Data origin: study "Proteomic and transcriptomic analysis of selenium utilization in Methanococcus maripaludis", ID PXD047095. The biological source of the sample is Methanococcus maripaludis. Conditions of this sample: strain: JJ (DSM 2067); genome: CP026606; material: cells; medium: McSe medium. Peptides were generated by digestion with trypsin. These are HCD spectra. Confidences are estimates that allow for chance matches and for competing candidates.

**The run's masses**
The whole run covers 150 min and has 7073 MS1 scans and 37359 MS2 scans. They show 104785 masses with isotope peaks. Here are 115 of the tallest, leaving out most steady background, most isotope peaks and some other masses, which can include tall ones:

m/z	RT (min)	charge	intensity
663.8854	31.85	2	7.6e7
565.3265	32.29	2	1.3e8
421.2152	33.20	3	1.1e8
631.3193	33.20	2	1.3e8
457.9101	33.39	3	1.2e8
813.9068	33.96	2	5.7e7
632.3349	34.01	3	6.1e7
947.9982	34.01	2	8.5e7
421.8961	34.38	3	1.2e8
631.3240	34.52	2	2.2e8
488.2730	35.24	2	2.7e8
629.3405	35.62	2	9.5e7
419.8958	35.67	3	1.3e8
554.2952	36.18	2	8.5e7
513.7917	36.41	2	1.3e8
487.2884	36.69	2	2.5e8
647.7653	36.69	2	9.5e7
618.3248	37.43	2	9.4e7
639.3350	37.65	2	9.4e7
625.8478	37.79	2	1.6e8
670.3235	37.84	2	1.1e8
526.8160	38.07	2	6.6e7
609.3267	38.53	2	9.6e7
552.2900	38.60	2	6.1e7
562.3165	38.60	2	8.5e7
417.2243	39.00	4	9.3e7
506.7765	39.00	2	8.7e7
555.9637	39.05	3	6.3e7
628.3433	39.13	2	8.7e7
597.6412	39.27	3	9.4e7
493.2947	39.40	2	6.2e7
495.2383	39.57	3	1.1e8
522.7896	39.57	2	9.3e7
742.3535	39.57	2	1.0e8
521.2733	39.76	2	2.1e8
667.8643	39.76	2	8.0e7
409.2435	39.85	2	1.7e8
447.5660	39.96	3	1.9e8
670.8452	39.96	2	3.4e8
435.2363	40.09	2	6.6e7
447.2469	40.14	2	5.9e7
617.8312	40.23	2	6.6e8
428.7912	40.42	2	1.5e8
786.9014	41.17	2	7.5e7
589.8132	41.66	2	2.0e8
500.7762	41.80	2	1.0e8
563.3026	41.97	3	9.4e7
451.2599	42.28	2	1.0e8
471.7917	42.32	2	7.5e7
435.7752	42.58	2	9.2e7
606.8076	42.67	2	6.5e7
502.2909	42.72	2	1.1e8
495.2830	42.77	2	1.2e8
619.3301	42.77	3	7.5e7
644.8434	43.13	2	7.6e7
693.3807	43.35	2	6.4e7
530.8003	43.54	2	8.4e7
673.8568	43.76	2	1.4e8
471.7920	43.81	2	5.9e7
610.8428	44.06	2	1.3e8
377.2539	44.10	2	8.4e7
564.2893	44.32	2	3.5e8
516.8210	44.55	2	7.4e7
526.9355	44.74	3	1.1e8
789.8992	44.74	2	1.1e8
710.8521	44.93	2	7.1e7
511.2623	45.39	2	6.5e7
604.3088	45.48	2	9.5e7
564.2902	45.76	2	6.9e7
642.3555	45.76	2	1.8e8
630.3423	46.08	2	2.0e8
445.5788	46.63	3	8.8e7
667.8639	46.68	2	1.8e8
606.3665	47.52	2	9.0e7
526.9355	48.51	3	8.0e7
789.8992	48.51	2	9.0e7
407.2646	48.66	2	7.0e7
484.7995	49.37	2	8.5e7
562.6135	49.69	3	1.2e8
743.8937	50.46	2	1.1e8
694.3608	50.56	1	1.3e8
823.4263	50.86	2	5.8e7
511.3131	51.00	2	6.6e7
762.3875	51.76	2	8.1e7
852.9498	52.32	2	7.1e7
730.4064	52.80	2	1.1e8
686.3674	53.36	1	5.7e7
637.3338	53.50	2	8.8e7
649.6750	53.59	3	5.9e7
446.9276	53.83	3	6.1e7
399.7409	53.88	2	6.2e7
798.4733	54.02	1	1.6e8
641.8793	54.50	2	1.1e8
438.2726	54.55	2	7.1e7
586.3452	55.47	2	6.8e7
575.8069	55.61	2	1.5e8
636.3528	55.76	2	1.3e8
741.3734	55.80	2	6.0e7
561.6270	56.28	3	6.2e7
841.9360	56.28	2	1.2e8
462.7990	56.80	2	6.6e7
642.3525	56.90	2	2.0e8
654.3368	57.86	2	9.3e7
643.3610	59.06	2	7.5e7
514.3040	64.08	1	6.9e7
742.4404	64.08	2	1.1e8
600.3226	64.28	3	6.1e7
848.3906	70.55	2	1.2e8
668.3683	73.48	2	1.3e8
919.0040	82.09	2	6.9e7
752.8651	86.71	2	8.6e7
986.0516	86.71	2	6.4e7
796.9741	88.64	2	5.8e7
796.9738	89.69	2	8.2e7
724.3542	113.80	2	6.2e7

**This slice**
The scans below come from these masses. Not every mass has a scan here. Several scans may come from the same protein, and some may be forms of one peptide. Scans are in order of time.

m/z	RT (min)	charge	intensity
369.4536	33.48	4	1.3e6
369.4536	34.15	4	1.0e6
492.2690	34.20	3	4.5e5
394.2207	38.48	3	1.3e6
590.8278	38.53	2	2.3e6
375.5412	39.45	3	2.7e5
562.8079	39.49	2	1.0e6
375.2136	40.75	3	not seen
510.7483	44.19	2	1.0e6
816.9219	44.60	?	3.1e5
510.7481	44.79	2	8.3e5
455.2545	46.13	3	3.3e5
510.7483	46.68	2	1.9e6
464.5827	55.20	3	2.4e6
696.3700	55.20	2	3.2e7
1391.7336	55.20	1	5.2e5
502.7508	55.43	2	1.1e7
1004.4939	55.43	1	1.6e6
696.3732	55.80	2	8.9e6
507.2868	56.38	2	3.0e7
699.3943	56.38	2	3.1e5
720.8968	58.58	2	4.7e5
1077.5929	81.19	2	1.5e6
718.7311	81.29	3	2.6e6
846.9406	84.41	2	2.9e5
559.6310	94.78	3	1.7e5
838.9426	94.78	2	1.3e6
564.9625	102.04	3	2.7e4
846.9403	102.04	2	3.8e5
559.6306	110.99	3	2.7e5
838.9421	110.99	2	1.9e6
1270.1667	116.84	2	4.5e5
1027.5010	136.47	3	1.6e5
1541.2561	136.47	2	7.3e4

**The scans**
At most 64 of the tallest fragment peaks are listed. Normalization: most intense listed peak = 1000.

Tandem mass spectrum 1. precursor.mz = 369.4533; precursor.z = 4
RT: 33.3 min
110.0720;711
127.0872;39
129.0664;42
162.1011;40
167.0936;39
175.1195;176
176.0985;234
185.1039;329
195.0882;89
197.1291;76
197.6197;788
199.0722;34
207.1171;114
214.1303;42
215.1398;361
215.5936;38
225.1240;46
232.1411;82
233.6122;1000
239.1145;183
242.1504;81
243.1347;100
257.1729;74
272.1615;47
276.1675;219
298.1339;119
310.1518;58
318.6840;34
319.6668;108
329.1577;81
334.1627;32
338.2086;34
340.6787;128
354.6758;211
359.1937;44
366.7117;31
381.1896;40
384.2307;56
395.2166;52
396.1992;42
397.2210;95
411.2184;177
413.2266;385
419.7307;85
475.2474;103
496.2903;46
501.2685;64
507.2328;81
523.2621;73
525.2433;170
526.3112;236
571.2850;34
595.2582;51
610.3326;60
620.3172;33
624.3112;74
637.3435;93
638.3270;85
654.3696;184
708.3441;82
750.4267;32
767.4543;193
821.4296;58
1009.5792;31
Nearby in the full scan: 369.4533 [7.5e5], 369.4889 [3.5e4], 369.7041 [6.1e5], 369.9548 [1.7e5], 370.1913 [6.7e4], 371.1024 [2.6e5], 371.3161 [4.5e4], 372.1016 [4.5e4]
Putative peptide: HGRN[Deamidated]EILQIHTR
Estimated confidence: 99%
Matched peaks: 110.07 [immonium H] | 167.09 [a2] | 175.12 [y1] | 176.10 [b3++] | 195.09 [b2] | 207.12 [y3++] | 214.13 [internal GR] | 215.14 [internal EI-CO] | 225.12 [internal EI-H2O] | 233.61 [b4++] | 239.11 [internal HT] | 242.15 [internal LQ] | 243.13 [internal EI] | 276.17 [y2] | 298.13 [b5++] | 318.68 [y5-H2O++] | 329.16 [internal GRN[Deamidated]] | 334.16 [b3-NH3] | 354.68 [b6++] | 384.23 [y6++] | 395.22 [y3-H2O] | 396.20 [y3-NH3] | 411.22 [b7++] | 413.23 [y3] | 475.25 [b8++] | 496.29 [y8-H2O++] | 526.31 [y4] | 595.26 [b5] | 637.34 [y5-NH3] | 654.37 [y5] | 708.34 [b6] | 750.43 [y6-NH3] | 767.45 [y6] | 821.43 [b7] | 1009.58 [y8]

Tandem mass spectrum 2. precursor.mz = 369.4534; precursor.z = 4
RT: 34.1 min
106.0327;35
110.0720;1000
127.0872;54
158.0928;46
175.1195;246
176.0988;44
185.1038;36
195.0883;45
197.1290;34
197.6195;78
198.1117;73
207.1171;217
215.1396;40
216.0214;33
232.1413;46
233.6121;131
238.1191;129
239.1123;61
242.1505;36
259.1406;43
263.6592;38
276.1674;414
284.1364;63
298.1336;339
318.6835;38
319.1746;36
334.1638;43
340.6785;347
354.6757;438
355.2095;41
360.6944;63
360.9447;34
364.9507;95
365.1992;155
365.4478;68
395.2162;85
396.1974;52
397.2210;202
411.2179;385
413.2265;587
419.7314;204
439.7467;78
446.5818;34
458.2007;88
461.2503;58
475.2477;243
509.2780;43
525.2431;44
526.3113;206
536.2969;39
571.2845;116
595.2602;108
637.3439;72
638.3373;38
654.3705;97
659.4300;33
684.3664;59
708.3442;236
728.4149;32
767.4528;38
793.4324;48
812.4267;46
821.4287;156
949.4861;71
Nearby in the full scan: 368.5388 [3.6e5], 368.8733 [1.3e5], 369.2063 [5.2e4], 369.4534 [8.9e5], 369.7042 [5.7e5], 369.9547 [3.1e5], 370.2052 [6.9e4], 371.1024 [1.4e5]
The same precursor as scan 1. The peaks in common include scan 1's b8++, y1, y2, y3, y3++, y4, y5 and y6.
Putative peptide: HGRN[Deamidated]EILQIHTR
Estimated confidence: 98%
Matched peaks: 110.07 [immonium H] | 158.09 [y1-NH3] | 175.12 [y1] | 176.10 [b3++] | 195.09 [b2] | 198.11 [y3-H2O++] | 207.12 [y3++] | 233.61 [b4++] | 239.11 [internal HT] | 242.15 [internal LQ] | 259.14 [y2-NH3] | 263.66 [y4++] | 276.17 [y2] | 298.13 [b5++] | 318.68 [y5-H2O++] | 319.17 [y5-NH3++] | 334.16 [b3-NH3] | 354.68 [b6++] | 364.95 [prec-H2O++++] | 365.20 [prec-NH3++++] | 365.45 [prec-NH3++++ iso1] | 395.22 [y3-H2O] | 396.20 [y3-NH3] | 411.22 [b7++] | 413.23 [y3] | 446.58 [y11+++] | 458.20 [internal GRN[Deamidated]E] | 475.25 [b8++] | 526.31 [y4] | 595.26 [b5] | 637.34 [y5-NH3] | 654.37 [y5] | 708.34 [b6] | 767.45 [y6] | 793.43 [a7] | 821.43 [b7] | 949.49 [b8]

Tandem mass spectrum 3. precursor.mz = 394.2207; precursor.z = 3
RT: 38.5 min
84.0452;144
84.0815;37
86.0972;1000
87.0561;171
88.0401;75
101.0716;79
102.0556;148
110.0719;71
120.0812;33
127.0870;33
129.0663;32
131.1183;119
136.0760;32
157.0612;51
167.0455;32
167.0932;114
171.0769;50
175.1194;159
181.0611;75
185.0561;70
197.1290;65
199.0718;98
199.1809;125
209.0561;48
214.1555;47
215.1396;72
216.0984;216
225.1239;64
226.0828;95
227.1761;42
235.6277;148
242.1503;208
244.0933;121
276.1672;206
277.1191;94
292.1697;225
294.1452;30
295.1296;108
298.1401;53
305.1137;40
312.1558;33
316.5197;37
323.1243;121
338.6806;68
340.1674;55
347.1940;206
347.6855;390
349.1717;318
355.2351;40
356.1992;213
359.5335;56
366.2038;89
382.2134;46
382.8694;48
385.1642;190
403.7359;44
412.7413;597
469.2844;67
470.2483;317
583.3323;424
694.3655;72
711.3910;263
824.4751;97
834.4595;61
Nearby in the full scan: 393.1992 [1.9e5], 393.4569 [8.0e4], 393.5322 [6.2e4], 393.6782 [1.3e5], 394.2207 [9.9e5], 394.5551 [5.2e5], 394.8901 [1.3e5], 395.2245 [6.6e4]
Putative peptide: NEILQIH[Carbamidomethyl]TR
Estimated confidence: 90%
Matched peaks: 84.05 [immonium E-H2O] | 86.10 [immonium L/I] | 87.06 [a1] | 101.07 [immonium Q] | 102.06 [immonium E] | 110.07 [immonium H] | 175.12 [y1] | 199.18 [internal IL-CO] | 214.16 [internal LQ-CO] | 216.10 [a2] | 226.08 [b2-H2O] | 227.18 [internal IL] | 235.63 [y3++] | 242.15 [internal LQ] | 244.09 [b2] | 276.17 [y2] | 292.17 [y4++] | 347.19 [y5-H2O++] | 347.69 [y5-NH3++] | 355.24 [internal ILQ] | 356.20 [y5++] | 403.74 [y6-H2O++] | 412.74 [y6++] | 469.28 [y7++] | 470.25 [y3] | 583.33 [y4] | 824.48 [y6]

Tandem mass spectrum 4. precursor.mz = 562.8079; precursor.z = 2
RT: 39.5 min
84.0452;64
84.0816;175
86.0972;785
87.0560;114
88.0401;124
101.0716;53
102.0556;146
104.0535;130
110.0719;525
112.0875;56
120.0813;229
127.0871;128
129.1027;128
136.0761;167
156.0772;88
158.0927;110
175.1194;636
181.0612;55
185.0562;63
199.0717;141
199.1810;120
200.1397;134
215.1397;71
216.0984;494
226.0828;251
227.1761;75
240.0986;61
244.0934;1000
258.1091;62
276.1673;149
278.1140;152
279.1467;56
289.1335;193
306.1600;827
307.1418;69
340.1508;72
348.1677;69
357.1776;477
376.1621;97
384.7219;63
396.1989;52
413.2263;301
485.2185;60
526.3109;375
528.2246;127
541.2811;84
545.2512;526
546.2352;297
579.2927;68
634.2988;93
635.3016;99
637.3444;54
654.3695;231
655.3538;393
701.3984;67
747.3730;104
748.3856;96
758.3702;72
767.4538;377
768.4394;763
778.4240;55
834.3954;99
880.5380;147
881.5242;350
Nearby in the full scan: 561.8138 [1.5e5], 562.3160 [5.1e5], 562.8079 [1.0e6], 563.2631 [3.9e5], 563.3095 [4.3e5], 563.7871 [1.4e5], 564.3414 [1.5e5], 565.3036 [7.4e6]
Against scan 3, the neutral mass is about 56.04 Da lighter. Shared peaks include that scan's b2, y1 and y2. Moved by the same mass, divided by the ion's charge: scan 3's y6 to 768.44, y6++ to 384.72.
Putative peptide: NEILQ[Deamidated]IHTR
Estimated confidence: 98%
Matched peaks: 84.05 [immonium E-H2O] | 86.10 [immonium L/I] | 87.06 [a1] | 102.06 [immonium E] | 110.07 [immonium H] | 112.09 [immonium R-NH3] | 158.09 [y1-NH3] | 175.12 [y1] | 199.18 [internal IL-CO] | 216.10 [a2] | 226.08 [b2-H2O] | 227.18 [internal IL] | 244.09 [b2] | 276.17 [y2] | 340.15 [b3-NH3] | 357.18 [b3] | 384.72 [y6++] | 396.20 [y3-NH3] | 413.23 [y3] | 526.31 [y4] | 637.34 [y5-H2O] | 655.35 [y5] | 768.44 [y6] | 881.52 [y7]

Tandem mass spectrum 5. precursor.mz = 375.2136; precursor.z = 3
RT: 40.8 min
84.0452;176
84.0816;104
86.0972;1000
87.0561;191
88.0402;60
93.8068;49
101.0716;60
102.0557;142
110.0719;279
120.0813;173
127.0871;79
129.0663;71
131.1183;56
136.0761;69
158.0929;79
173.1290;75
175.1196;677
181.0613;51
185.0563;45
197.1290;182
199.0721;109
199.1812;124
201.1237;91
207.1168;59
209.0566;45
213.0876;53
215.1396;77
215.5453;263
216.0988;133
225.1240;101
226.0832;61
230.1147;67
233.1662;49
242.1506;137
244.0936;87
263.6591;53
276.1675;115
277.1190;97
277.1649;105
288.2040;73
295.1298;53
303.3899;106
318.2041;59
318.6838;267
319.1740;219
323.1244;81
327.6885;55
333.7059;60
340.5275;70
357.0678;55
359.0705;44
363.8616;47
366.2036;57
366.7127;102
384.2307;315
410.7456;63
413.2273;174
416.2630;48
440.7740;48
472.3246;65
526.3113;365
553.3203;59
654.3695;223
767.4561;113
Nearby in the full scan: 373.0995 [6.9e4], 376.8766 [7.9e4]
Compared with scan 3, this peptide measures about 57.02 Da lighter. Shared peaks include that scan's b2, y1 and y2. Moved by the same mass, divided by the ion's charge: that scan's y3 to 413.23, y3++ to 207.12, y4 to 526.31, y4++ to 263.66, y5++ to 327.69.
Putative peptide: NEILQIHTR
Estimated confidence: 99%
Matched peaks: 84.05 [immonium E-H2O] | 86.10 [immonium L/I] | 87.06 [a1] | 101.07 [immonium Q] | 102.06 [immonium E] | 110.07 [immonium H] | 158.09 [y1-NH3] | 175.12 [y1] | 207.12 [y3++] | 216.10 [a2] | 226.08 [b2-H2O] | 242.15 [internal LQ] | 244.09 [b2] | 263.66 [y4++] | 276.17 [y2] | 318.68 [y5-H2O++] | 319.17 [y5-NH3++] | 327.69 [y5++] | 384.23 [y6++] | 413.23 [y3] | 440.77 [y7++] | 526.31 [y4] | 654.37 [y5] | 767.46 [y6]

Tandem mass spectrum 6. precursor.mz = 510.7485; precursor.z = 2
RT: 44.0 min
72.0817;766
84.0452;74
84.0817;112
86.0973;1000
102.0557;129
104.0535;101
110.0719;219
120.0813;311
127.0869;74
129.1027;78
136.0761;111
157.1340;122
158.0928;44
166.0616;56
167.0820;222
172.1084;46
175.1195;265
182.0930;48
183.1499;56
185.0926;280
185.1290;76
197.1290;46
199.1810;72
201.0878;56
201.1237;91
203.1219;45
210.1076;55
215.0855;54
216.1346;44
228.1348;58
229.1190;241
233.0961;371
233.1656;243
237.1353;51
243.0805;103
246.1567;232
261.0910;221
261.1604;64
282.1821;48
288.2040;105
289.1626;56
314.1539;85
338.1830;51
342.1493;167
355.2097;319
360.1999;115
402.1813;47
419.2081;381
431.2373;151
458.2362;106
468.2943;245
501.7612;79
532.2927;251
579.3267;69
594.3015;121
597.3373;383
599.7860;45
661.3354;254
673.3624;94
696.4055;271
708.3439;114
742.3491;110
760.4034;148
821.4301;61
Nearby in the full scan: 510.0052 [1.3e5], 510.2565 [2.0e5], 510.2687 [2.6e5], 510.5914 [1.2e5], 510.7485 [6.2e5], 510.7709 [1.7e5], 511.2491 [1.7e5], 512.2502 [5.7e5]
Putative peptide: EMVELPM[Oxidation]R
Estimated confidence: 99%
Matched peaks: 72.08 [immonium V] | 84.05 [immonium E-H2O] | 86.10 [immonium L/I] | 102.06 [a1] | 104.05 [immonium M] | 158.09 [y1-NH3] | 175.12 [y1] | 201.12 [internal VE-CO] | 229.12 [internal VE] | 233.10 [a2] | 243.08 [b2-H2O] | 261.09 [b2] | 342.15 [b3-H2O] | 355.21 [y3-CH4SO] | 402.18 [y3-NH3] | 419.21 [y3] | 468.29 [y4-CH4SO] | 532.29 [y4] | 597.34 [y5-CH4SO] | 661.34 [y5] | 696.41 [y6-CH4SO] | 760.40 [y6]

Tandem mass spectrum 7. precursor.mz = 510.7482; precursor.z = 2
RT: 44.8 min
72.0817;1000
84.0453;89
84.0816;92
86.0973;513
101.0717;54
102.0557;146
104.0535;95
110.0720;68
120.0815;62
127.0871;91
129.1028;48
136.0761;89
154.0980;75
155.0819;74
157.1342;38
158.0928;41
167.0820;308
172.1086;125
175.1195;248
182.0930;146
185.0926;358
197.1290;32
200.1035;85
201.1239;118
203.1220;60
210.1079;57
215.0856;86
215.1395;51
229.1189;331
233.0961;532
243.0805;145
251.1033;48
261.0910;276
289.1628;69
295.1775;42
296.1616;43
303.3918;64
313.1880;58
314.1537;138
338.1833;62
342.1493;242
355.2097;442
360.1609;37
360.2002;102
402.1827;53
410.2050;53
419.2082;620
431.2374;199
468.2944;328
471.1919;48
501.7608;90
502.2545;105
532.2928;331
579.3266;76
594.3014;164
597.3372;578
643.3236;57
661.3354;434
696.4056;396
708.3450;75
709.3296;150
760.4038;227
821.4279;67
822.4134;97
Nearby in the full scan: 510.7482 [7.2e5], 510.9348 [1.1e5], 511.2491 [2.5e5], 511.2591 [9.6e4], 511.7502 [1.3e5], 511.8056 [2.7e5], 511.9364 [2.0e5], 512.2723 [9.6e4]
The same precursor as scan 6. The peaks in common include that scan's b2, y1, y3, y4, y5 and y6.
Putative peptide: EMVELPM[Oxidation]R
Estimated confidence: 99%
Matched peaks: 72.08 [immonium V] | 84.05 [immonium E-H2O] | 86.10 [immonium L/I] | 102.06 [a1] | 104.05 [immonium M] | 158.09 [y1-NH3] | 175.12 [y1] | 201.12 [internal VE-CO] | 229.12 [internal VE] | 233.10 [a2] | 243.08 [b2-H2O] | 261.09 [b2] | 342.15 [b3-H2O] | 355.21 [y3-CH4SO] | 360.16 [b3] | 402.18 [y3-NH3] | 419.21 [y3] | 468.29 [y4-CH4SO] | 471.19 [b4-H2O] | 532.29 [y4] | 597.34 [y5-CH4SO] | 643.32 [y5-H2O] | 661.34 [y5] | 696.41 [y6-CH4SO] | 760.40 [y6]

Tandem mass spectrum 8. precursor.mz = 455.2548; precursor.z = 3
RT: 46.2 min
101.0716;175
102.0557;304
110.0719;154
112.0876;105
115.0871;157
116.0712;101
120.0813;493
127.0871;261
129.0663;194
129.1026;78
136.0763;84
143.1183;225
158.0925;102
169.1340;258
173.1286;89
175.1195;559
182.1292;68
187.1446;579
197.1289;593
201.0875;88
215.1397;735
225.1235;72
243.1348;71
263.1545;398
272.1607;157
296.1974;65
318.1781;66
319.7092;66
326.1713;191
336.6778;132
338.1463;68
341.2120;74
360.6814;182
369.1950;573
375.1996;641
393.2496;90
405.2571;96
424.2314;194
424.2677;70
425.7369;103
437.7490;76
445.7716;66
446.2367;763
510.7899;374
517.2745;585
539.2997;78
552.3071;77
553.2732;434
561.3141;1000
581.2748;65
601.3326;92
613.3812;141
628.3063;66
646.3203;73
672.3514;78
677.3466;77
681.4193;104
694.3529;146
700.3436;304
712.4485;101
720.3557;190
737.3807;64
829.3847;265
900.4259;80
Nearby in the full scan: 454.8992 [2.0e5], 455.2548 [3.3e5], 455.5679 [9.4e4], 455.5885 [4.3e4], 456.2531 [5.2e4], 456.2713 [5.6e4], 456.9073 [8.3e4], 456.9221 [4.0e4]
Putative peptide: EITIGIPDRHGR
Estimated confidence: 98%
Matched peaks: 102.06 [a1] | 110.07 [immonium H] | 112.09 [immonium R-NH3] | 158.09 [y1-NH3] | 175.12 [y1] | 215.14 [a2] | 225.12 [b2-H2O] | 243.13 [b2] | 263.15 [y4++] | 272.16 [internal TIG] | 326.17 [b3-H2O] | 360.68 [y6-NH3++] | 425.74 [y7++] | 510.79 [y9++] | 552.31 [y10-H2O++] | 561.31 [y10++] | 720.36 [y6-NH3] | 737.38 [y6]

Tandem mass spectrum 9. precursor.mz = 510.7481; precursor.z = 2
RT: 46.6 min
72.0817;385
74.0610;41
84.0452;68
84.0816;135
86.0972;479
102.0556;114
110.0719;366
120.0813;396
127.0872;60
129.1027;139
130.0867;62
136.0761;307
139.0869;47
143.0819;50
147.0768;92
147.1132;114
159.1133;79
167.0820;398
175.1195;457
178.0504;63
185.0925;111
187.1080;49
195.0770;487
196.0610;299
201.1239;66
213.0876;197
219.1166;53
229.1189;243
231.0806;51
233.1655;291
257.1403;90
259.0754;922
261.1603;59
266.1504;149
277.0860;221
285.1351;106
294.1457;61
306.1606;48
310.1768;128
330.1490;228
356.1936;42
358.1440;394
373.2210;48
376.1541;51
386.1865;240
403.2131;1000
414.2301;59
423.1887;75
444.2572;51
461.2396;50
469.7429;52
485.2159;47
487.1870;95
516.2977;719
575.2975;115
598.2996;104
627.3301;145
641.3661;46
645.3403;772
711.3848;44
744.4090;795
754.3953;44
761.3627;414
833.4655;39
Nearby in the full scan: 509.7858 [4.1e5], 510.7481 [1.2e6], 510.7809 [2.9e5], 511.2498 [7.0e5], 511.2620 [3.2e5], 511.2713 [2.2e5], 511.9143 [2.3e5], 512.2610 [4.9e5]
Putative peptide: EM[Oxidation]VELPMR
Estimated confidence: 99%
Matched peaks: 72.08 [immonium V] | 84.05 [immonium E-H2O] | 86.10 [immonium L/I] | 102.06 [a1] | 175.12 [y1] | 201.12 [internal VE-CO] | 213.09 [b2-CH4SO] | 229.12 [internal VE] | 259.08 [b2-H2O] | 277.09 [b2] | 306.16 [y2] | 358.14 [b3-H2O] | 376.15 [b3] | 386.19 [y3-NH3] | 403.21 [y3] | 487.19 [b4-H2O] | 516.30 [y4] | 627.33 [y5-H2O] | 645.34 [y5] | 744.41 [y6]

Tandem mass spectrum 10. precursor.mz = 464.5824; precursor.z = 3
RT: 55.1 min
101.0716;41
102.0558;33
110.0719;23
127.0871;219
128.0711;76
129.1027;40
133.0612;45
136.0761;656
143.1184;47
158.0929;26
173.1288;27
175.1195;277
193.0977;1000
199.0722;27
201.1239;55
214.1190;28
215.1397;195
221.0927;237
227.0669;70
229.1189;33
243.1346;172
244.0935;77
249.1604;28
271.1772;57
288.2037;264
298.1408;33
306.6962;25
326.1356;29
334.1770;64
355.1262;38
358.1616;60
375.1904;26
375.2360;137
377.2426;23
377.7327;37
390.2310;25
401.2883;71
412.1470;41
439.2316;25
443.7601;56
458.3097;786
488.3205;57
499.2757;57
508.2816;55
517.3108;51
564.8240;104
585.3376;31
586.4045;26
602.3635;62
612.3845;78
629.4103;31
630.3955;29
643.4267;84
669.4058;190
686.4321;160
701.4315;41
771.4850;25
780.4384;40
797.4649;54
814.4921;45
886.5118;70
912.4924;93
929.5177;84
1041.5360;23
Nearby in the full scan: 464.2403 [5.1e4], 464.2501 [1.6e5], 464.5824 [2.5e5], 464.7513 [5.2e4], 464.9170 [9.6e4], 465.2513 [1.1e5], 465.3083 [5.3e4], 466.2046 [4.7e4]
Putative peptide: GYLEDQGK[Carbamyl]GIIR
Estimated confidence: 90%
Matched peaks: 101.07 [immonium Q] | 102.06 [immonium E] | 136.08 [immonium Y] | 158.09 [y1-NH3] | 175.12 [y1] | 193.10 [a2] | 215.14 [internal LE-CO] | 221.09 [b2] | 243.13 [internal LE] | 244.09 [internal DQ] | 271.18 [y2-NH3] | 288.20 [y2] | 306.70 [y5-NH3++] | 334.18 [b3] | 358.16 [internal LED] | 401.29 [y3] | 458.31 [y4] | 612.38 [y5-NH3] | 629.41 [y5] | 669.41 [y6-NH3] | 686.43 [y6] | 797.46 [y7-NH3] | 814.49 [y7] | 912.49 [y8-NH3] | 929.52 [y8] | 1041.54 [y9-NH3]

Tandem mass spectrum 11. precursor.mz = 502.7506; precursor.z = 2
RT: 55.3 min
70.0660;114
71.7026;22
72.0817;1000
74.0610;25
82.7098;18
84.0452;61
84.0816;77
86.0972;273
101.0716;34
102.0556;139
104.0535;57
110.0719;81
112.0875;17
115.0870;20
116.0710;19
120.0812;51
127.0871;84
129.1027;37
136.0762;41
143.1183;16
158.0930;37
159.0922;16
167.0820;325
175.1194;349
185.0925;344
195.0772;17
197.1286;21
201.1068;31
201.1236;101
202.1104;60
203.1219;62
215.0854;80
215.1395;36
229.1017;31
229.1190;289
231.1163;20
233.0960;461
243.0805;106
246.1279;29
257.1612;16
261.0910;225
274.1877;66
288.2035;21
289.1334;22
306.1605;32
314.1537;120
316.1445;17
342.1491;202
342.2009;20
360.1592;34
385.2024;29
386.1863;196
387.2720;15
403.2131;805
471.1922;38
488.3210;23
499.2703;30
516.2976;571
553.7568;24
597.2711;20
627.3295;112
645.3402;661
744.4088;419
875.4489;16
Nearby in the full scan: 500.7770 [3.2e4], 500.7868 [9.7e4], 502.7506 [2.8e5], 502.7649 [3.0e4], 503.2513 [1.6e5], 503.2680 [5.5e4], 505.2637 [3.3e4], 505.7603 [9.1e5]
Compared with scan 9, this peptide measures about 16.00 Da lighter. Shared peaks include scan 9's y1, y2, y3, y4, y5 and y6. Shifted by that mass: scan 9's b2 to 261.09, b3 to 360.16.
Putative peptide: EMVELPMR
Estimated confidence: 99%
Matched peaks: 70.07 [immonium P] | 72.08 [immonium V] | 84.05 [immonium E-H2O] | 86.10 [immonium L/I] | 102.06 [a1] | 104.05 [immonium M] | 112.09 [immonium R-NH3] | 158.09 [y1-NH3] | 175.12 [y1] | 201.11 [internal PM-CO] | 201.12 [internal VE-CO] | 203.12 [internal MV-CO] | 229.10 [internal PM] | 229.12 [internal VE] | 231.12 [internal MV] | 233.10 [a2] | 243.08 [b2-H2O] | 261.09 [b2] | 289.13 [y2-NH3] | 306.16 [y2] | 342.15 [b3-H2O] | 342.20 [internal VEL] | 360.16 [b3] | 385.20 [y3-H2O] | 386.19 [y3-NH3] | 403.21 [y3] | 471.19 [b4-H2O] | 499.27 [y4-NH3] | 516.30 [y4] | 627.33 [y5-H2O] | 645.34 [y5] | 744.41 [y6] | 875.45 [y7]

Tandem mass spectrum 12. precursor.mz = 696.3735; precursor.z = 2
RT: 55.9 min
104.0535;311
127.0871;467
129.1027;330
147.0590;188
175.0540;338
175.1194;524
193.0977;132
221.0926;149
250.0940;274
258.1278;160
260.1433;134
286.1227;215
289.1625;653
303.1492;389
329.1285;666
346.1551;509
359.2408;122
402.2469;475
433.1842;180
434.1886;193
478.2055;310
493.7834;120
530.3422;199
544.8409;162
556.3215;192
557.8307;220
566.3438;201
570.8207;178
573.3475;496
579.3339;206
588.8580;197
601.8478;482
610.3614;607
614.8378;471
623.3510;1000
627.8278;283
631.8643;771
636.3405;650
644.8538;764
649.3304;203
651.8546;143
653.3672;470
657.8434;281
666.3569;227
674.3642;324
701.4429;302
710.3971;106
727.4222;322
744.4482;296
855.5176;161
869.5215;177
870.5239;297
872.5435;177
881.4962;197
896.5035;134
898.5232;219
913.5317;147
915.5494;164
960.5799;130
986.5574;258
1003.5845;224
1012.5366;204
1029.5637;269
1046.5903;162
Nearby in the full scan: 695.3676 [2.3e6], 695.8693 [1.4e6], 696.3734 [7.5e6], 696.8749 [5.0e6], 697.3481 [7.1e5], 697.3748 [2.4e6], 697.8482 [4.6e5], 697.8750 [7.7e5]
Putative peptide: not identified

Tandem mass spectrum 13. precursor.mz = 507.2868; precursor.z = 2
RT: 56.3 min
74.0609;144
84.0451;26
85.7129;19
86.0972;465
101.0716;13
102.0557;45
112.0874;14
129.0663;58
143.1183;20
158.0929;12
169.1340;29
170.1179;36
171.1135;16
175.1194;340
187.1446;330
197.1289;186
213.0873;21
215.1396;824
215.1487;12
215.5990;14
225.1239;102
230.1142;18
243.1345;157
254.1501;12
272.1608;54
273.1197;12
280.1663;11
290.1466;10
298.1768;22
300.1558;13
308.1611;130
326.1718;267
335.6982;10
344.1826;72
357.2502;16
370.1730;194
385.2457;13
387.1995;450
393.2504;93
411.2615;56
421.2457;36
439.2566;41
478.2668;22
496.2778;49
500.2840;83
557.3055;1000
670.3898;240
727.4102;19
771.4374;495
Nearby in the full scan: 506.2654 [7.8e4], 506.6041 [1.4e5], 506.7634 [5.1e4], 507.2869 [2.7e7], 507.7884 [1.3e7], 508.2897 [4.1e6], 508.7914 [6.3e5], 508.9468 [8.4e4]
Against scan 8, this peptide measures about 350.18 Da lighter. Recurring here: that scan's b2 and y1. Shifted by that mass, divided by the ion's charge: that scan's y6 to 387.20 (y3 here), y9++ to 335.70 (y6++ here).
Putative peptide: EITIGIPDR
Estimated confidence: 75%
Could also be: ELTIGIPDR (prob. 20%)
The sequence fits with Ile and with Leu.
Matched peaks (top candidate): 74.06 [immonium T] | 84.05 [immonium E-H2O] | 86.10 [immonium L/I] | 102.06 [a1] | 112.09 [immonium R-NH3] | 143.12 [internal IG-CO] | 158.09 [y1-NH3] | 171.11 [internal IG] | 175.12 [y1] | 213.09 [internal PD] | 215.14 [a2] | 225.12 [b2-H2O] | 243.13 [b2] | 254.15 [internal TIG-H2O] | 272.16 [internal TIG] | 273.12 [y2-NH3] | 290.15 [y2] | 326.17 [b3-H2O] | 335.70 [y6++] | 344.18 [b3] | 370.17 [y3-NH3] | 385.25 [internal ITIG] | 387.20 [y3] | 439.26 [b4-H2O] | 496.28 [b5-H2O] | 500.28 [y4] | 557.31 [y5] | 670.39 [y6] | 771.44 [y7]

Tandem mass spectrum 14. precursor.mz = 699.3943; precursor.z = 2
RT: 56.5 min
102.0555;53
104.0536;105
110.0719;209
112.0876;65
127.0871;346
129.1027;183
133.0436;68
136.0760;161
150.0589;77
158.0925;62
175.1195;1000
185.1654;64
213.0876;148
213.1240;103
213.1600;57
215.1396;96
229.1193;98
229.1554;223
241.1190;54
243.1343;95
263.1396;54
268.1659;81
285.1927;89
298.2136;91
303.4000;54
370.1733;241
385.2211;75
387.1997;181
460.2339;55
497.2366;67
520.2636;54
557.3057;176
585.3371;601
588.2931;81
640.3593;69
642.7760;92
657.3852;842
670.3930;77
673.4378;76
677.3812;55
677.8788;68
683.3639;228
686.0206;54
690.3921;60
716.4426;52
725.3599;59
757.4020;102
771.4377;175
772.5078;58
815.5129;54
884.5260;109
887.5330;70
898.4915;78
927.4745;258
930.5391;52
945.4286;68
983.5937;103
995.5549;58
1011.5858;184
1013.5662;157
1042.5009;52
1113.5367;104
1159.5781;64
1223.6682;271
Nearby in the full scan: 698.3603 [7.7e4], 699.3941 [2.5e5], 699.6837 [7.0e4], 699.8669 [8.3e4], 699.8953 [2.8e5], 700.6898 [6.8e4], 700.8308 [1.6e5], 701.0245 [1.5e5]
Putative peptide: LDREITIGIPDR
Estimated confidence: 75%
Could also be: LDRELTIGIPDR (prob. 20%)
The sequence fits with Ile and with Leu.
Matched peaks (top candidate): 102.06 [immonium E] | 112.09 [immonium R-NH3] | 158.09 [y1-NH3] | 175.12 [y1] | 213.09 [internal PD] | 215.14 [internal IT] | 229.12 [b2] | 243.13 [internal EI] | 268.17 [internal GIP] | 370.17 [y3-NH3] | 385.22 [b3] | 387.20 [y3] | 497.24 [b4-NH3] | 557.31 [y5] | 585.34 [y10++] | 670.39 [y6] | 690.39 [prec-H2O++] | 771.44 [y7] | 884.53 [y8] | 983.59 [a9] | 995.55 [y9-H2O] | 1011.59 [b9] | 1013.57 [y9] | 1223.67 [b11]

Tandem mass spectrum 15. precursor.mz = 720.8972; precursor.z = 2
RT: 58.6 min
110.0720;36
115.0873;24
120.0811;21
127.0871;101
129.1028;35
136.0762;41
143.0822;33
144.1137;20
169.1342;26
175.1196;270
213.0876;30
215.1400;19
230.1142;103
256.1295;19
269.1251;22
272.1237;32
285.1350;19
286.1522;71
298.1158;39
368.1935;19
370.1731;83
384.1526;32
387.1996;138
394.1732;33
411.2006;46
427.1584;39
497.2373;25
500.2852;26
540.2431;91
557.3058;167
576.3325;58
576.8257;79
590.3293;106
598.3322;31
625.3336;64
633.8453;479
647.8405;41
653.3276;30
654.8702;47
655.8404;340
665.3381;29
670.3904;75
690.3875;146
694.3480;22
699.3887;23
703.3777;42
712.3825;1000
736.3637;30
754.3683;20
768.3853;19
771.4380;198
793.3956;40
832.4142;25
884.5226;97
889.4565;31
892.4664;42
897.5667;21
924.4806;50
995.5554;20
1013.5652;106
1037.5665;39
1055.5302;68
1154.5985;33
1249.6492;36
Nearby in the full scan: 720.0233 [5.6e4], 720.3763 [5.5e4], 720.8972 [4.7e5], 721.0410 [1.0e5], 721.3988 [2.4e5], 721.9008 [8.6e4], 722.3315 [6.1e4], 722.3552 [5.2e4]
Putative peptide: [Carbamyl]-LDREITIGIPDR
Estimated confidence: 80%
Could also be: [Carbamyl]-LDRELTIGIPDR (prob. 10%)
The sequence fits with Ile and with Leu.
Matched peaks (top candidate): 129.10 [a1] | 175.12 [y1] | 213.09 [internal PD] | 215.14 [internal IT] | 272.12 [b2] | 286.15 [internal RE] | 370.17 [y3-NH3] | 387.20 [y3] | 411.20 [b3-NH3] | 500.29 [y4] | 540.24 [b4-NH3] | 557.31 [y5] | 576.83 [y10-NH3++] | 633.85 [b11++] | 653.33 [b5-NH3] | 670.39 [y6] | 712.38 [prec-NH3++] | 754.37 [b6-NH3] | 771.44 [y7] | 884.52 [y8] | 924.48 [b8-NH3] | 995.56 [y9-H2O] | 1013.57 [y9] | 1037.57 [b9-NH3] | 1249.65 [b11-NH3]

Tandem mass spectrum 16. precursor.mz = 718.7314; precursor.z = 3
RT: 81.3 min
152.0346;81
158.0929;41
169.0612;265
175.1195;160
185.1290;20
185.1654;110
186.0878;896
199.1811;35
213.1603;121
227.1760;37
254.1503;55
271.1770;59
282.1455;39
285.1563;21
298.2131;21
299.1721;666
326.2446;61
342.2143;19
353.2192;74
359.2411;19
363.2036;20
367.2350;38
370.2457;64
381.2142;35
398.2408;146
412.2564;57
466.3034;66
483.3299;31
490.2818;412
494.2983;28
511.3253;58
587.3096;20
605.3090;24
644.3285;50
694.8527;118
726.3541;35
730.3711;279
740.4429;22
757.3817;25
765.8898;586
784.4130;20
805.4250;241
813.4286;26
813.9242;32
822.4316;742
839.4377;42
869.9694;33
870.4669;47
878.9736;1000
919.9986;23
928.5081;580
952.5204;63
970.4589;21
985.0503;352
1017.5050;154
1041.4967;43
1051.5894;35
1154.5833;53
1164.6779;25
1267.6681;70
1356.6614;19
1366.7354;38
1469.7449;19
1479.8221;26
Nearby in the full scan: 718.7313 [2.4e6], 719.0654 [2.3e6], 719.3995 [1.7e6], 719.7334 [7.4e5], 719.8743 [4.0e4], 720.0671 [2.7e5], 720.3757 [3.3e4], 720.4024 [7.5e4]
Putative peptide: GQLVILAATNRPDSIDMALR
Estimated confidence: 99%
Matched peaks: 158.09 [a2] | 169.06 [b2-NH3] | 175.12 [y1] | 185.13 [internal LA] | 185.17 [internal LV-CO] | 186.09 [b2] | 199.18 [internal IL-CO] | 213.16 [internal LV] | 227.18 [internal IL] | 271.18 [a3] | 282.15 [b3-NH3] | 298.21 [internal ILA] | 299.17 [b3] | 326.24 [internal LVI] | 342.21 [y3-NH3] | 359.24 [y3] | 370.25 [a4] | 381.21 [b4-NH3] | 398.24 [b4] | 483.33 [a5] | 490.28 [y4] | 494.30 [b5-NH3] | 511.33 [b5] | 587.31 [y10++] | 605.31 [y5] | 644.33 [y11++] | 694.85 [y12++] | 730.37 [y13++] | 757.38 [y14-NH3++] | 765.89 [y14++] | 805.43 [y7] | 813.43 [y15-H2O++] | 813.92 [y15-NH3++] | 822.43 [y15++] | 869.97 [y16-H2O++] | 870.47 [y16-NH3++] | 878.97 [y16++] | 920.00 [y17-NH3++] | 928.51 [y17++] | 985.05 [y18++] | 1017.51 [y9]

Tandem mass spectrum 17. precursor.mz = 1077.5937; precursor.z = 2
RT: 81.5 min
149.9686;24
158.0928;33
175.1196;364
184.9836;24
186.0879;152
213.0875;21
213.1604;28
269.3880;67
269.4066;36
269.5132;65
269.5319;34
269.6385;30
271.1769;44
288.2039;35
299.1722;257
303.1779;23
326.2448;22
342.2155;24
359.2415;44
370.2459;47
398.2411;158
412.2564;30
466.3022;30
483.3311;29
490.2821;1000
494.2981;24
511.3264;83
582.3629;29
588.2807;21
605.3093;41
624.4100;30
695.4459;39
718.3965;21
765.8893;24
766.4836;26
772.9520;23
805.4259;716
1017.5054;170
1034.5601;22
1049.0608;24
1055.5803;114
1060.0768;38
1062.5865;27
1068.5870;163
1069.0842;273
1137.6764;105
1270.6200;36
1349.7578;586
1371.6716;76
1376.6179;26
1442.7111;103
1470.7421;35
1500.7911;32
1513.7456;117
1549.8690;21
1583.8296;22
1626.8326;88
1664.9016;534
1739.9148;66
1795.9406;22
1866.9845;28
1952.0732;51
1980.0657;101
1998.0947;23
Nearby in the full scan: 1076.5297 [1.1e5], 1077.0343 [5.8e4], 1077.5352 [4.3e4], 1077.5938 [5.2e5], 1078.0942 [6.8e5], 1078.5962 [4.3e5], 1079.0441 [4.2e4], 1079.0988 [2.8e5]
The same neutral mass as scan 16, in a different charge state and at about the same time. Recurring here: scan 16's b5, y1, y3, y4, y5, y7, y9 and y14++.
Putative peptide: GQLVILAATNRPDSIDMALR
Estimated confidence: 99%
Matched peaks: 158.09 [a2] | 175.12 [y1] | 186.09 [b2] | 213.09 [internal PD] | 213.16 [internal LV] | 271.18 [a3] | 288.20 [y2] | 299.17 [b3] | 326.24 [internal LVI] | 342.22 [y3-NH3] | 359.24 [y3] | 370.25 [a4] | 398.24 [b4] | 483.33 [a5] | 490.28 [y4] | 494.30 [b5-NH3] | 511.33 [b5] | 588.28 [y5-NH3] | 605.31 [y5] | 624.41 [b6] | 695.45 [b7] | 718.40 [y6] | 765.89 [y14++] | 766.48 [b8] | 805.43 [y7] | 1017.51 [y9] | 1068.59 [prec-H2O++] | 1069.08 [prec-NH3++] | 1137.68 [b11] | 1270.62 [y11-NH3] | 1349.76 [b13] | 1371.67 [y12-NH3] | 1442.71 [y13-NH3] | 1513.75 [y14-NH3] | 1549.87 [b15] | 1626.83 [y15-NH3] | 1664.90 [b16] | 1739.91 [y16-NH3] | 1795.94 [b17] | 1866.98 [b18] | 1952.07 [y18-NH3] | 1980.07 [b19]

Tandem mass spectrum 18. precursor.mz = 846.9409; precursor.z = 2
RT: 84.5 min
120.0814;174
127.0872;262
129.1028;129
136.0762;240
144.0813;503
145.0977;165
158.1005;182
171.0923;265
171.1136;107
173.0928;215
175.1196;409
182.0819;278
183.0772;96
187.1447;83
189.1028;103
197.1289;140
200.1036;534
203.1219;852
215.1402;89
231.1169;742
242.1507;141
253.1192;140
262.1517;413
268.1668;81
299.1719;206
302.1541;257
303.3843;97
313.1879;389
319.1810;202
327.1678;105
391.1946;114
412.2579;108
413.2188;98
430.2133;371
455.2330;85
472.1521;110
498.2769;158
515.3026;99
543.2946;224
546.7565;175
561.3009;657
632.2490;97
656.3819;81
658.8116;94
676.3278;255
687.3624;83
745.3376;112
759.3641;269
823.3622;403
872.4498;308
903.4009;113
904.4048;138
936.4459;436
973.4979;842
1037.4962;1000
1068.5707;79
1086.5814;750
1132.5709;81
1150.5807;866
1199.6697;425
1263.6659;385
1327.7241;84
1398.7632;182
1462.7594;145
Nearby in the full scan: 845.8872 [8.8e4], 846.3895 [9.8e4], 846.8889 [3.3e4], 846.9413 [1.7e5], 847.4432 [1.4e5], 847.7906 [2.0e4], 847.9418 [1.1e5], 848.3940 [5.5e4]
Putative peptide: MVAQLLTLM[Oxidation]DGLESR
Estimated confidence: 99%
Matched peaks: 171.11 [internal VA] | 175.12 [y1] | 187.14 [internal LT-CO] | 197.13 [internal LT-H2O] | 200.10 [internal AQ] | 203.12 [a2] | 215.14 [internal LT] | 231.12 [b2] | 242.15 [internal QL] | 262.15 [y2] | 299.17 [internal VAQ] | 302.15 [b3] | 313.19 [internal AQL] | 391.19 [y3] | 412.26 [internal VAQL] | 430.21 [b4] | 515.30 [a5] | 543.29 [b5] | 561.30 [y5] | 656.38 [b6] | 676.33 [y6] | 687.36 [y12-H2O++] | 759.36 [y7-CH4SO] | 823.36 [y7] | 872.45 [y8-CH4SO] | 936.45 [y8] | 973.50 [y9-CH4SO] | 1037.50 [y9] | 1086.58 [y10-CH4SO] | 1132.57 [b10] | 1150.58 [y10] | 1199.67 [y11-CH4SO] | 1263.67 [y11] | 1327.72 [y12-CH4SO] | 1398.76 [y13-CH4SO] | 1462.76 [y13]

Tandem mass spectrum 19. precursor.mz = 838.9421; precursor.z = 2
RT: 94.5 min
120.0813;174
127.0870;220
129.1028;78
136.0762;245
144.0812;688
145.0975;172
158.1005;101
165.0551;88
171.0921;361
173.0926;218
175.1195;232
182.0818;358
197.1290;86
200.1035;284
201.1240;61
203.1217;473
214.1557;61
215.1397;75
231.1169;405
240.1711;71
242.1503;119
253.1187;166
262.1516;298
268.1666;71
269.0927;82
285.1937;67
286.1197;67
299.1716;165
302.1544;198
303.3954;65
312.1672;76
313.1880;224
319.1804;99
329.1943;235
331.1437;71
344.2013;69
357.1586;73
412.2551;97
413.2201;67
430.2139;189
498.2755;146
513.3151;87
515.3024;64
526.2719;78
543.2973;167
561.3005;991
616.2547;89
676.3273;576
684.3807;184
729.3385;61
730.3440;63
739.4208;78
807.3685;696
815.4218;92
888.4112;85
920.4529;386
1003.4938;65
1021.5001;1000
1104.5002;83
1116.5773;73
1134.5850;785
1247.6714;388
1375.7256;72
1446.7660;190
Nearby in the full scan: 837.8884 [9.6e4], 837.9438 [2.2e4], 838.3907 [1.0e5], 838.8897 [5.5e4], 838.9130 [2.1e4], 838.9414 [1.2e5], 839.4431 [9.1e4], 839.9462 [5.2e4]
Relative to scan 18, this peptide measures about 16.00 Da lighter. Shared peaks include that scan's b2, b3, b4, b5, y1, y2, y5 and y6. Shifted by that mass: scan 18's b10 to 1116.58, y7 to 807.37, y8 to 920.45, y9 to 1021.50, y10 to 1134.59.
Putative peptide: MVAQLLTLMDGLESR
Estimated confidence: 99%
Matched peaks: 175.12 [y1] | 197.13 [internal LT-H2O] | 200.10 [internal AQ] | 203.12 [a2] | 214.16 [internal QL-CO] | 215.14 [internal LT] | 231.12 [b2] | 242.15 [internal QL] | 262.15 [y2] | 299.17 [internal VAQ] | 302.15 [b3] | 313.19 [internal AQL] | 412.26 [internal VAQL] | 430.21 [b4] | 515.30 [a5] | 526.27 [b5-NH3] | 543.30 [b5] | 561.30 [y5] | 676.33 [y6] | 739.42 [b7-H2O] | 807.37 [y7] | 920.45 [y8] | 1003.49 [y9-H2O] | 1021.50 [y9] | 1116.58 [b10] | 1134.59 [y10] | 1247.67 [y11] | 1375.73 [y12] | 1446.77 [y13]

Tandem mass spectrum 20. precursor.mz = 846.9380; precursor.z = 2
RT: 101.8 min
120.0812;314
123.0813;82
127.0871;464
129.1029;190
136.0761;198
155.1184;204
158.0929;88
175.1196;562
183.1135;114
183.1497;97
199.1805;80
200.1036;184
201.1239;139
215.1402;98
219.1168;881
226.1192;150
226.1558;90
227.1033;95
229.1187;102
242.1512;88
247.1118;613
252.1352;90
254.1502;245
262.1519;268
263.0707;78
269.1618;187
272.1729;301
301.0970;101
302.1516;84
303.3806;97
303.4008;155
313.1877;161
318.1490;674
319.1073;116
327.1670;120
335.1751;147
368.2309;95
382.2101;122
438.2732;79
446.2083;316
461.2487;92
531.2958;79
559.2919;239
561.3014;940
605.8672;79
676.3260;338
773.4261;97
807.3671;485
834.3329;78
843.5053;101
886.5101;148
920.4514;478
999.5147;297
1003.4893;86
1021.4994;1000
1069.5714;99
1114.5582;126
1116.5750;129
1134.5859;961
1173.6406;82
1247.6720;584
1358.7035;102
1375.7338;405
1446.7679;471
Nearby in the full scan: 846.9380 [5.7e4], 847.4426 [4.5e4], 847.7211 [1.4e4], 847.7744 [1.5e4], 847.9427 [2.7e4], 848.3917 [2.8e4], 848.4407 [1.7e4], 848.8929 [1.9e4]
The same precursor as scan 18, but 17 min later. A modification may sit on another residue here, which would move the fragments between the two sites. Recurring here: scan 18's y1, y2, y5 and y6.
Putative peptide: M[Oxidation]VAQLLTLMDGLESR
Estimated confidence: 99%
Matched peaks: 158.09 [y1-NH3] | 175.12 [y1] | 183.11 [b2-CH4SO] | 200.10 [internal AQ] | 215.14 [internal LT] | 219.12 [a2] | 242.15 [internal QL] | 247.11 [b2] | 254.15 [b3-CH4SO] | 262.15 [y2] | 313.19 [internal AQL] | 318.15 [b3] | 382.21 [b4-CH4SO] | 446.21 [b4] | 531.30 [a5] | 559.29 [b5] | 561.30 [y5] | 676.33 [y6] | 773.43 [b7] | 807.37 [y7] | 886.51 [b8] | 920.45 [y8] | 1003.49 [y9-H2O] | 1021.50 [y9] | 1114.56 [b10-H2O] | 1116.58 [y10-H2O] | 1134.59 [y10] | 1247.67 [y11] | 1358.70 [y12-NH3] | 1375.73 [y12] | 1446.77 [y13]

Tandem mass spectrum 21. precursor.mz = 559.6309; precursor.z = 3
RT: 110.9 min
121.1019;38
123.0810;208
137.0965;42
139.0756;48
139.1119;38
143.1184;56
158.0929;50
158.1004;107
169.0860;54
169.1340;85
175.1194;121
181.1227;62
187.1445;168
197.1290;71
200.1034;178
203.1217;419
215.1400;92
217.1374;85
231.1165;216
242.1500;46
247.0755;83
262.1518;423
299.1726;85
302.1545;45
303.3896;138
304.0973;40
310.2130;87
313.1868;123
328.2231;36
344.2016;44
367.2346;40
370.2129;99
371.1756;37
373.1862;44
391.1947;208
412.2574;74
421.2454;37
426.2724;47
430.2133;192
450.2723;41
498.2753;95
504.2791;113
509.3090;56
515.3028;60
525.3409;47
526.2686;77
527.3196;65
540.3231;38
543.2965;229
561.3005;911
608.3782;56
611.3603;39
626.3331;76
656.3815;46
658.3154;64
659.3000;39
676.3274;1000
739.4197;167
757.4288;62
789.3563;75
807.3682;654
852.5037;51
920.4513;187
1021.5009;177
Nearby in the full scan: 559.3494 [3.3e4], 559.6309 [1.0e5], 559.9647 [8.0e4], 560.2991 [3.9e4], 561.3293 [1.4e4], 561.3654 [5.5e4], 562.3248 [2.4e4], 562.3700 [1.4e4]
The same neutral mass as scan 19, at another charge, but 16 min later. Shared peaks include scan 19's b5, y1, y2, y5, y6, y7, y8 and y9.
Putative peptide: MVAQLLTLMDGLESR
Estimated confidence: 99%
Matched peaks: 158.09 [y1-NH3] | 175.12 [y1] | 187.14 [internal LT-CO] | 197.13 [internal LT-H2O] | 200.10 [internal AQ] | 203.12 [a2] | 215.14 [internal LT] | 231.12 [b2] | 242.15 [internal QL] | 247.08 [internal MD] | 262.15 [y2] | 299.17 [internal VAQ] | 302.15 [b3] | 304.10 [internal MDG] | 310.21 [internal LLT-H2O] | 313.19 [internal AQL] | 328.22 [internal LLT] | 373.19 [y3-H2O] | 391.19 [y3] | 412.26 [internal VAQL] | 426.27 [internal AQLL] | 430.21 [b4] | 504.28 [y4] | 515.30 [a5] | 526.27 [b5-NH3] | 543.30 [b5] | 561.30 [y5] | 656.38 [b6] | 658.32 [y6-H2O] | 659.30 [y6-NH3] | 676.33 [y6] | 739.42 [b7-H2O] | 757.43 [b7] | 789.36 [y7-H2O] | 807.37 [y7] | 852.50 [b8-H2O] | 920.45 [y8] | 1021.50 [y9]

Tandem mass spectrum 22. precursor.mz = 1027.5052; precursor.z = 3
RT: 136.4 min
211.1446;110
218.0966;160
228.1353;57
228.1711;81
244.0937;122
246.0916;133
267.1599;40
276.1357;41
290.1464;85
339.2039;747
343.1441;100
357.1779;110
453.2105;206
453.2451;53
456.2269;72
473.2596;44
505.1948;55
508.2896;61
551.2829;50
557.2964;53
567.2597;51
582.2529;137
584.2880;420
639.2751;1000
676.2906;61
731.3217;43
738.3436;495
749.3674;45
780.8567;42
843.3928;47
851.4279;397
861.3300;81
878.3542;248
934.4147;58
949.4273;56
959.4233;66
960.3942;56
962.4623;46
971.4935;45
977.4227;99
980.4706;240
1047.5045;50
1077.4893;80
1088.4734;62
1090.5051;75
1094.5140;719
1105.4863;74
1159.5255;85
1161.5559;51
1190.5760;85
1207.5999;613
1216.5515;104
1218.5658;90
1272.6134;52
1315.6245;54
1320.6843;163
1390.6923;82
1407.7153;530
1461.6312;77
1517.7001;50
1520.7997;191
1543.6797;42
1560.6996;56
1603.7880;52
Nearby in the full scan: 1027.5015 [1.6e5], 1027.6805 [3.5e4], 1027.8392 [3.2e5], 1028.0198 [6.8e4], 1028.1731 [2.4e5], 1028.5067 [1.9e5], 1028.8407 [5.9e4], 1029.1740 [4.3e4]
Putative peptide: NMPLQPDYEK[Carbamyl]SDVISILNELVGEYDR
Estimated confidence: 90%
Matched peaks: 211.14 [internal PL] | 218.10 [a2] | 228.14 [internal LN] | 244.09 [internal NE] | 246.09 [b2] | 290.15 [y2] | 339.20 [internal PLQ] | 343.14 [b3] | 357.18 [internal LNE] | 453.21 [y3] | 456.23 [b4] | 505.19 [internal PDYE] | 551.28 [internal PLQPD] | 567.26 [b5-NH3] | 582.25 [y4] | 584.29 [b5] | 639.28 [y5] | 676.29 [internal PDYEK[Carbamyl]] | 731.32 [b12++] | 738.34 [y6] | 780.86 [b13++] | 851.43 [y7] | 959.42 [b8] | 962.46 [y8-H2O] | 980.47 [y8] | 1077.49 [y9-NH3] | 1088.47 [b9] | 1094.51 [y9] | 1190.58 [y10-NH3] | 1207.60 [y10] | 1320.68 [y11] | 1390.69 [y12-NH3] | 1407.72 [y12] | 1461.63 [b12] | 1520.80 [y13] | 1543.68 [b13-NH3] | 1560.70 [b13]

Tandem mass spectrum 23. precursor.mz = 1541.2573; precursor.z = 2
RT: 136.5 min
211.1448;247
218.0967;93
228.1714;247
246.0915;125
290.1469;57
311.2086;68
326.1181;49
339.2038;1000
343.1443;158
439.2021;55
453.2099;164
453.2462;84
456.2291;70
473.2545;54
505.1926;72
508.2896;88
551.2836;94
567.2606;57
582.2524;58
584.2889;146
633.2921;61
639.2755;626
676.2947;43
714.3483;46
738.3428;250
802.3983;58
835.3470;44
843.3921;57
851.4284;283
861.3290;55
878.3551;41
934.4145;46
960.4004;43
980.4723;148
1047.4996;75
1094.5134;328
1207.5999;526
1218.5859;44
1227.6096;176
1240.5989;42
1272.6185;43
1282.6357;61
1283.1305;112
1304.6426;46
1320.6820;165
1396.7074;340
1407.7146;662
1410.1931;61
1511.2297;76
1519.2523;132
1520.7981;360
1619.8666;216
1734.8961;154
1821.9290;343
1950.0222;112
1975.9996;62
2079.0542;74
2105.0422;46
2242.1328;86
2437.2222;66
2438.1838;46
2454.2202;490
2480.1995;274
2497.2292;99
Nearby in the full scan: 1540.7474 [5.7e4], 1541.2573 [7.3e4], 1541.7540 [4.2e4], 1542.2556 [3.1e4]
Putative peptide: no reliable match

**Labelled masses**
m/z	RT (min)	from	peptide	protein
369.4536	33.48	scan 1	HGRN[Deamidated]EILQIHTR	Transitional endoplasmic reticulum ATPase (A0A7J9P876)
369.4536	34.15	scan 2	HGRN[Deamidated]EILQIHTR	Transitional endoplasmic reticulum ATPase (A0A7J9P876)
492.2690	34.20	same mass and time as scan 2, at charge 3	HGRN[Deamidated]EILQIHTR	Transitional endoplasmic reticulum ATPase (A0A7J9P876)
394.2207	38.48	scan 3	NEILQIH[Carbamidomethyl]TR	Transitional endoplasmic reticulum ATPase (A0A7J9P876)
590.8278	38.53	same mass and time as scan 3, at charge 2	NEILQIH[Carbamidomethyl]TR	Transitional endoplasmic reticulum ATPase (A0A7J9P876)
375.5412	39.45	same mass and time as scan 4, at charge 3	NEILQ[Deamidated]IHTR	Transitional endoplasmic reticulum ATPase (A0A7J9P876)
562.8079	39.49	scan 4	NEILQ[Deamidated]IHTR	Transitional endoplasmic reticulum ATPase (A0A7J9P876)
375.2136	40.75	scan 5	NEILQIHTR	Transitional endoplasmic reticulum ATPase (A0A7J9P876)
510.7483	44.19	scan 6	EMVELPM[Oxidation]R	Transitional endoplasmic reticulum ATPase (A0A7J9P876)
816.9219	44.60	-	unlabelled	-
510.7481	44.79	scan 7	EMVELPM[Oxidation]R	Transitional endoplasmic reticulum ATPase (A0A7J9P876)
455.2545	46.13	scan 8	EITIGIPDRHGR	Transitional endoplasmic reticulum ATPase (A0A7J9P876)
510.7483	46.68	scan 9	EM[Oxidation]VELPMR	Transitional endoplasmic reticulum ATPase (A0A7J9P876)
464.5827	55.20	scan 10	GYLEDQGK[Carbamyl]GIIR	Transitional endoplasmic reticulum ATPase (A0A7J9P876)
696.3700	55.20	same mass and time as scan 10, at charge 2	GYLEDQGK[Carbamyl]GIIR	Transitional endoplasmic reticulum ATPase (A0A7J9P876)
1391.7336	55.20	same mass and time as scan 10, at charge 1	GYLEDQGK[Carbamyl]GIIR	Transitional endoplasmic reticulum ATPase (A0A7J9P876)
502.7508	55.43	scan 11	EMVELPMR	Transitional endoplasmic reticulum ATPase (A0A7J9P876)
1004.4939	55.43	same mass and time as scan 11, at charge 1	EMVELPMR	Transitional endoplasmic reticulum ATPase (A0A7J9P876)
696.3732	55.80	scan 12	unlabelled	-
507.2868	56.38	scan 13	EITIGIPDR (I or L uncertain)	Transitional endoplasmic reticulum ATPase (A0A7J9P876)
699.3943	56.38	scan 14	LDREITIGIPDR (I or L uncertain)	Transitional endoplasmic reticulum ATPase (A0A7J9P876)
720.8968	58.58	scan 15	[Carbamyl]-LDREITIGIPDR (I or L uncertain)	Transitional endoplasmic reticulum ATPase (A0A7J9P876)
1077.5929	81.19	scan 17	GQLVILAATNRPDSIDMALR	Transitional endoplasmic reticulum ATPase (A0A7J9P876)
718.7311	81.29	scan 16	GQLVILAATNRPDSIDMALR	Transitional endoplasmic reticulum ATPase (A0A7J9P876)
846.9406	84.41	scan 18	MVAQLLTLM[Oxidation]DGLESR	Transitional endoplasmic reticulum ATPase (A0A7J9P876)
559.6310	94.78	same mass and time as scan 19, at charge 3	MVAQLLTLMDGLESR	Transitional endoplasmic reticulum ATPase (A0A7J9P876)
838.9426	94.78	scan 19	MVAQLLTLMDGLESR	Transitional endoplasmic reticulum ATPase (A0A7J9P876)
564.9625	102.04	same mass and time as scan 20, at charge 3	M[Oxidation]VAQLLTLMDGLESR	Transitional endoplasmic reticulum ATPase (A0A7J9P876)
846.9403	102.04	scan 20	M[Oxidation]VAQLLTLMDGLESR	Transitional endoplasmic reticulum ATPase (A0A7J9P876)
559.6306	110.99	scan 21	MVAQLLTLMDGLESR	Transitional endoplasmic reticulum ATPase (A0A7J9P876)
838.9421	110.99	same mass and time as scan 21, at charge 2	MVAQLLTLMDGLESR	Transitional endoplasmic reticulum ATPase (A0A7J9P876)
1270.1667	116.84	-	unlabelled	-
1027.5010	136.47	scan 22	NMPLQPDYEK[Carbamyl]SDVISILNELVGEYDR	Transitional endoplasmic reticulum ATPase (A0A7J9P876)
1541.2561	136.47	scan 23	unlabelled	-

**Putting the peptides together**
- Scans 1, 2, 3, 4, 5, 6, 7, 8, 9, 10, 11, 13, 14, 15, 16, 17, 18, 19, 20, 21 and 22: 10 peptides of Transitional endoplasmic reticulum ATPase (HNP88_000152, A0A7J9P876). These scans cover residues 52-63, 191-198, 297-331 and 336-385 of its 788 residues.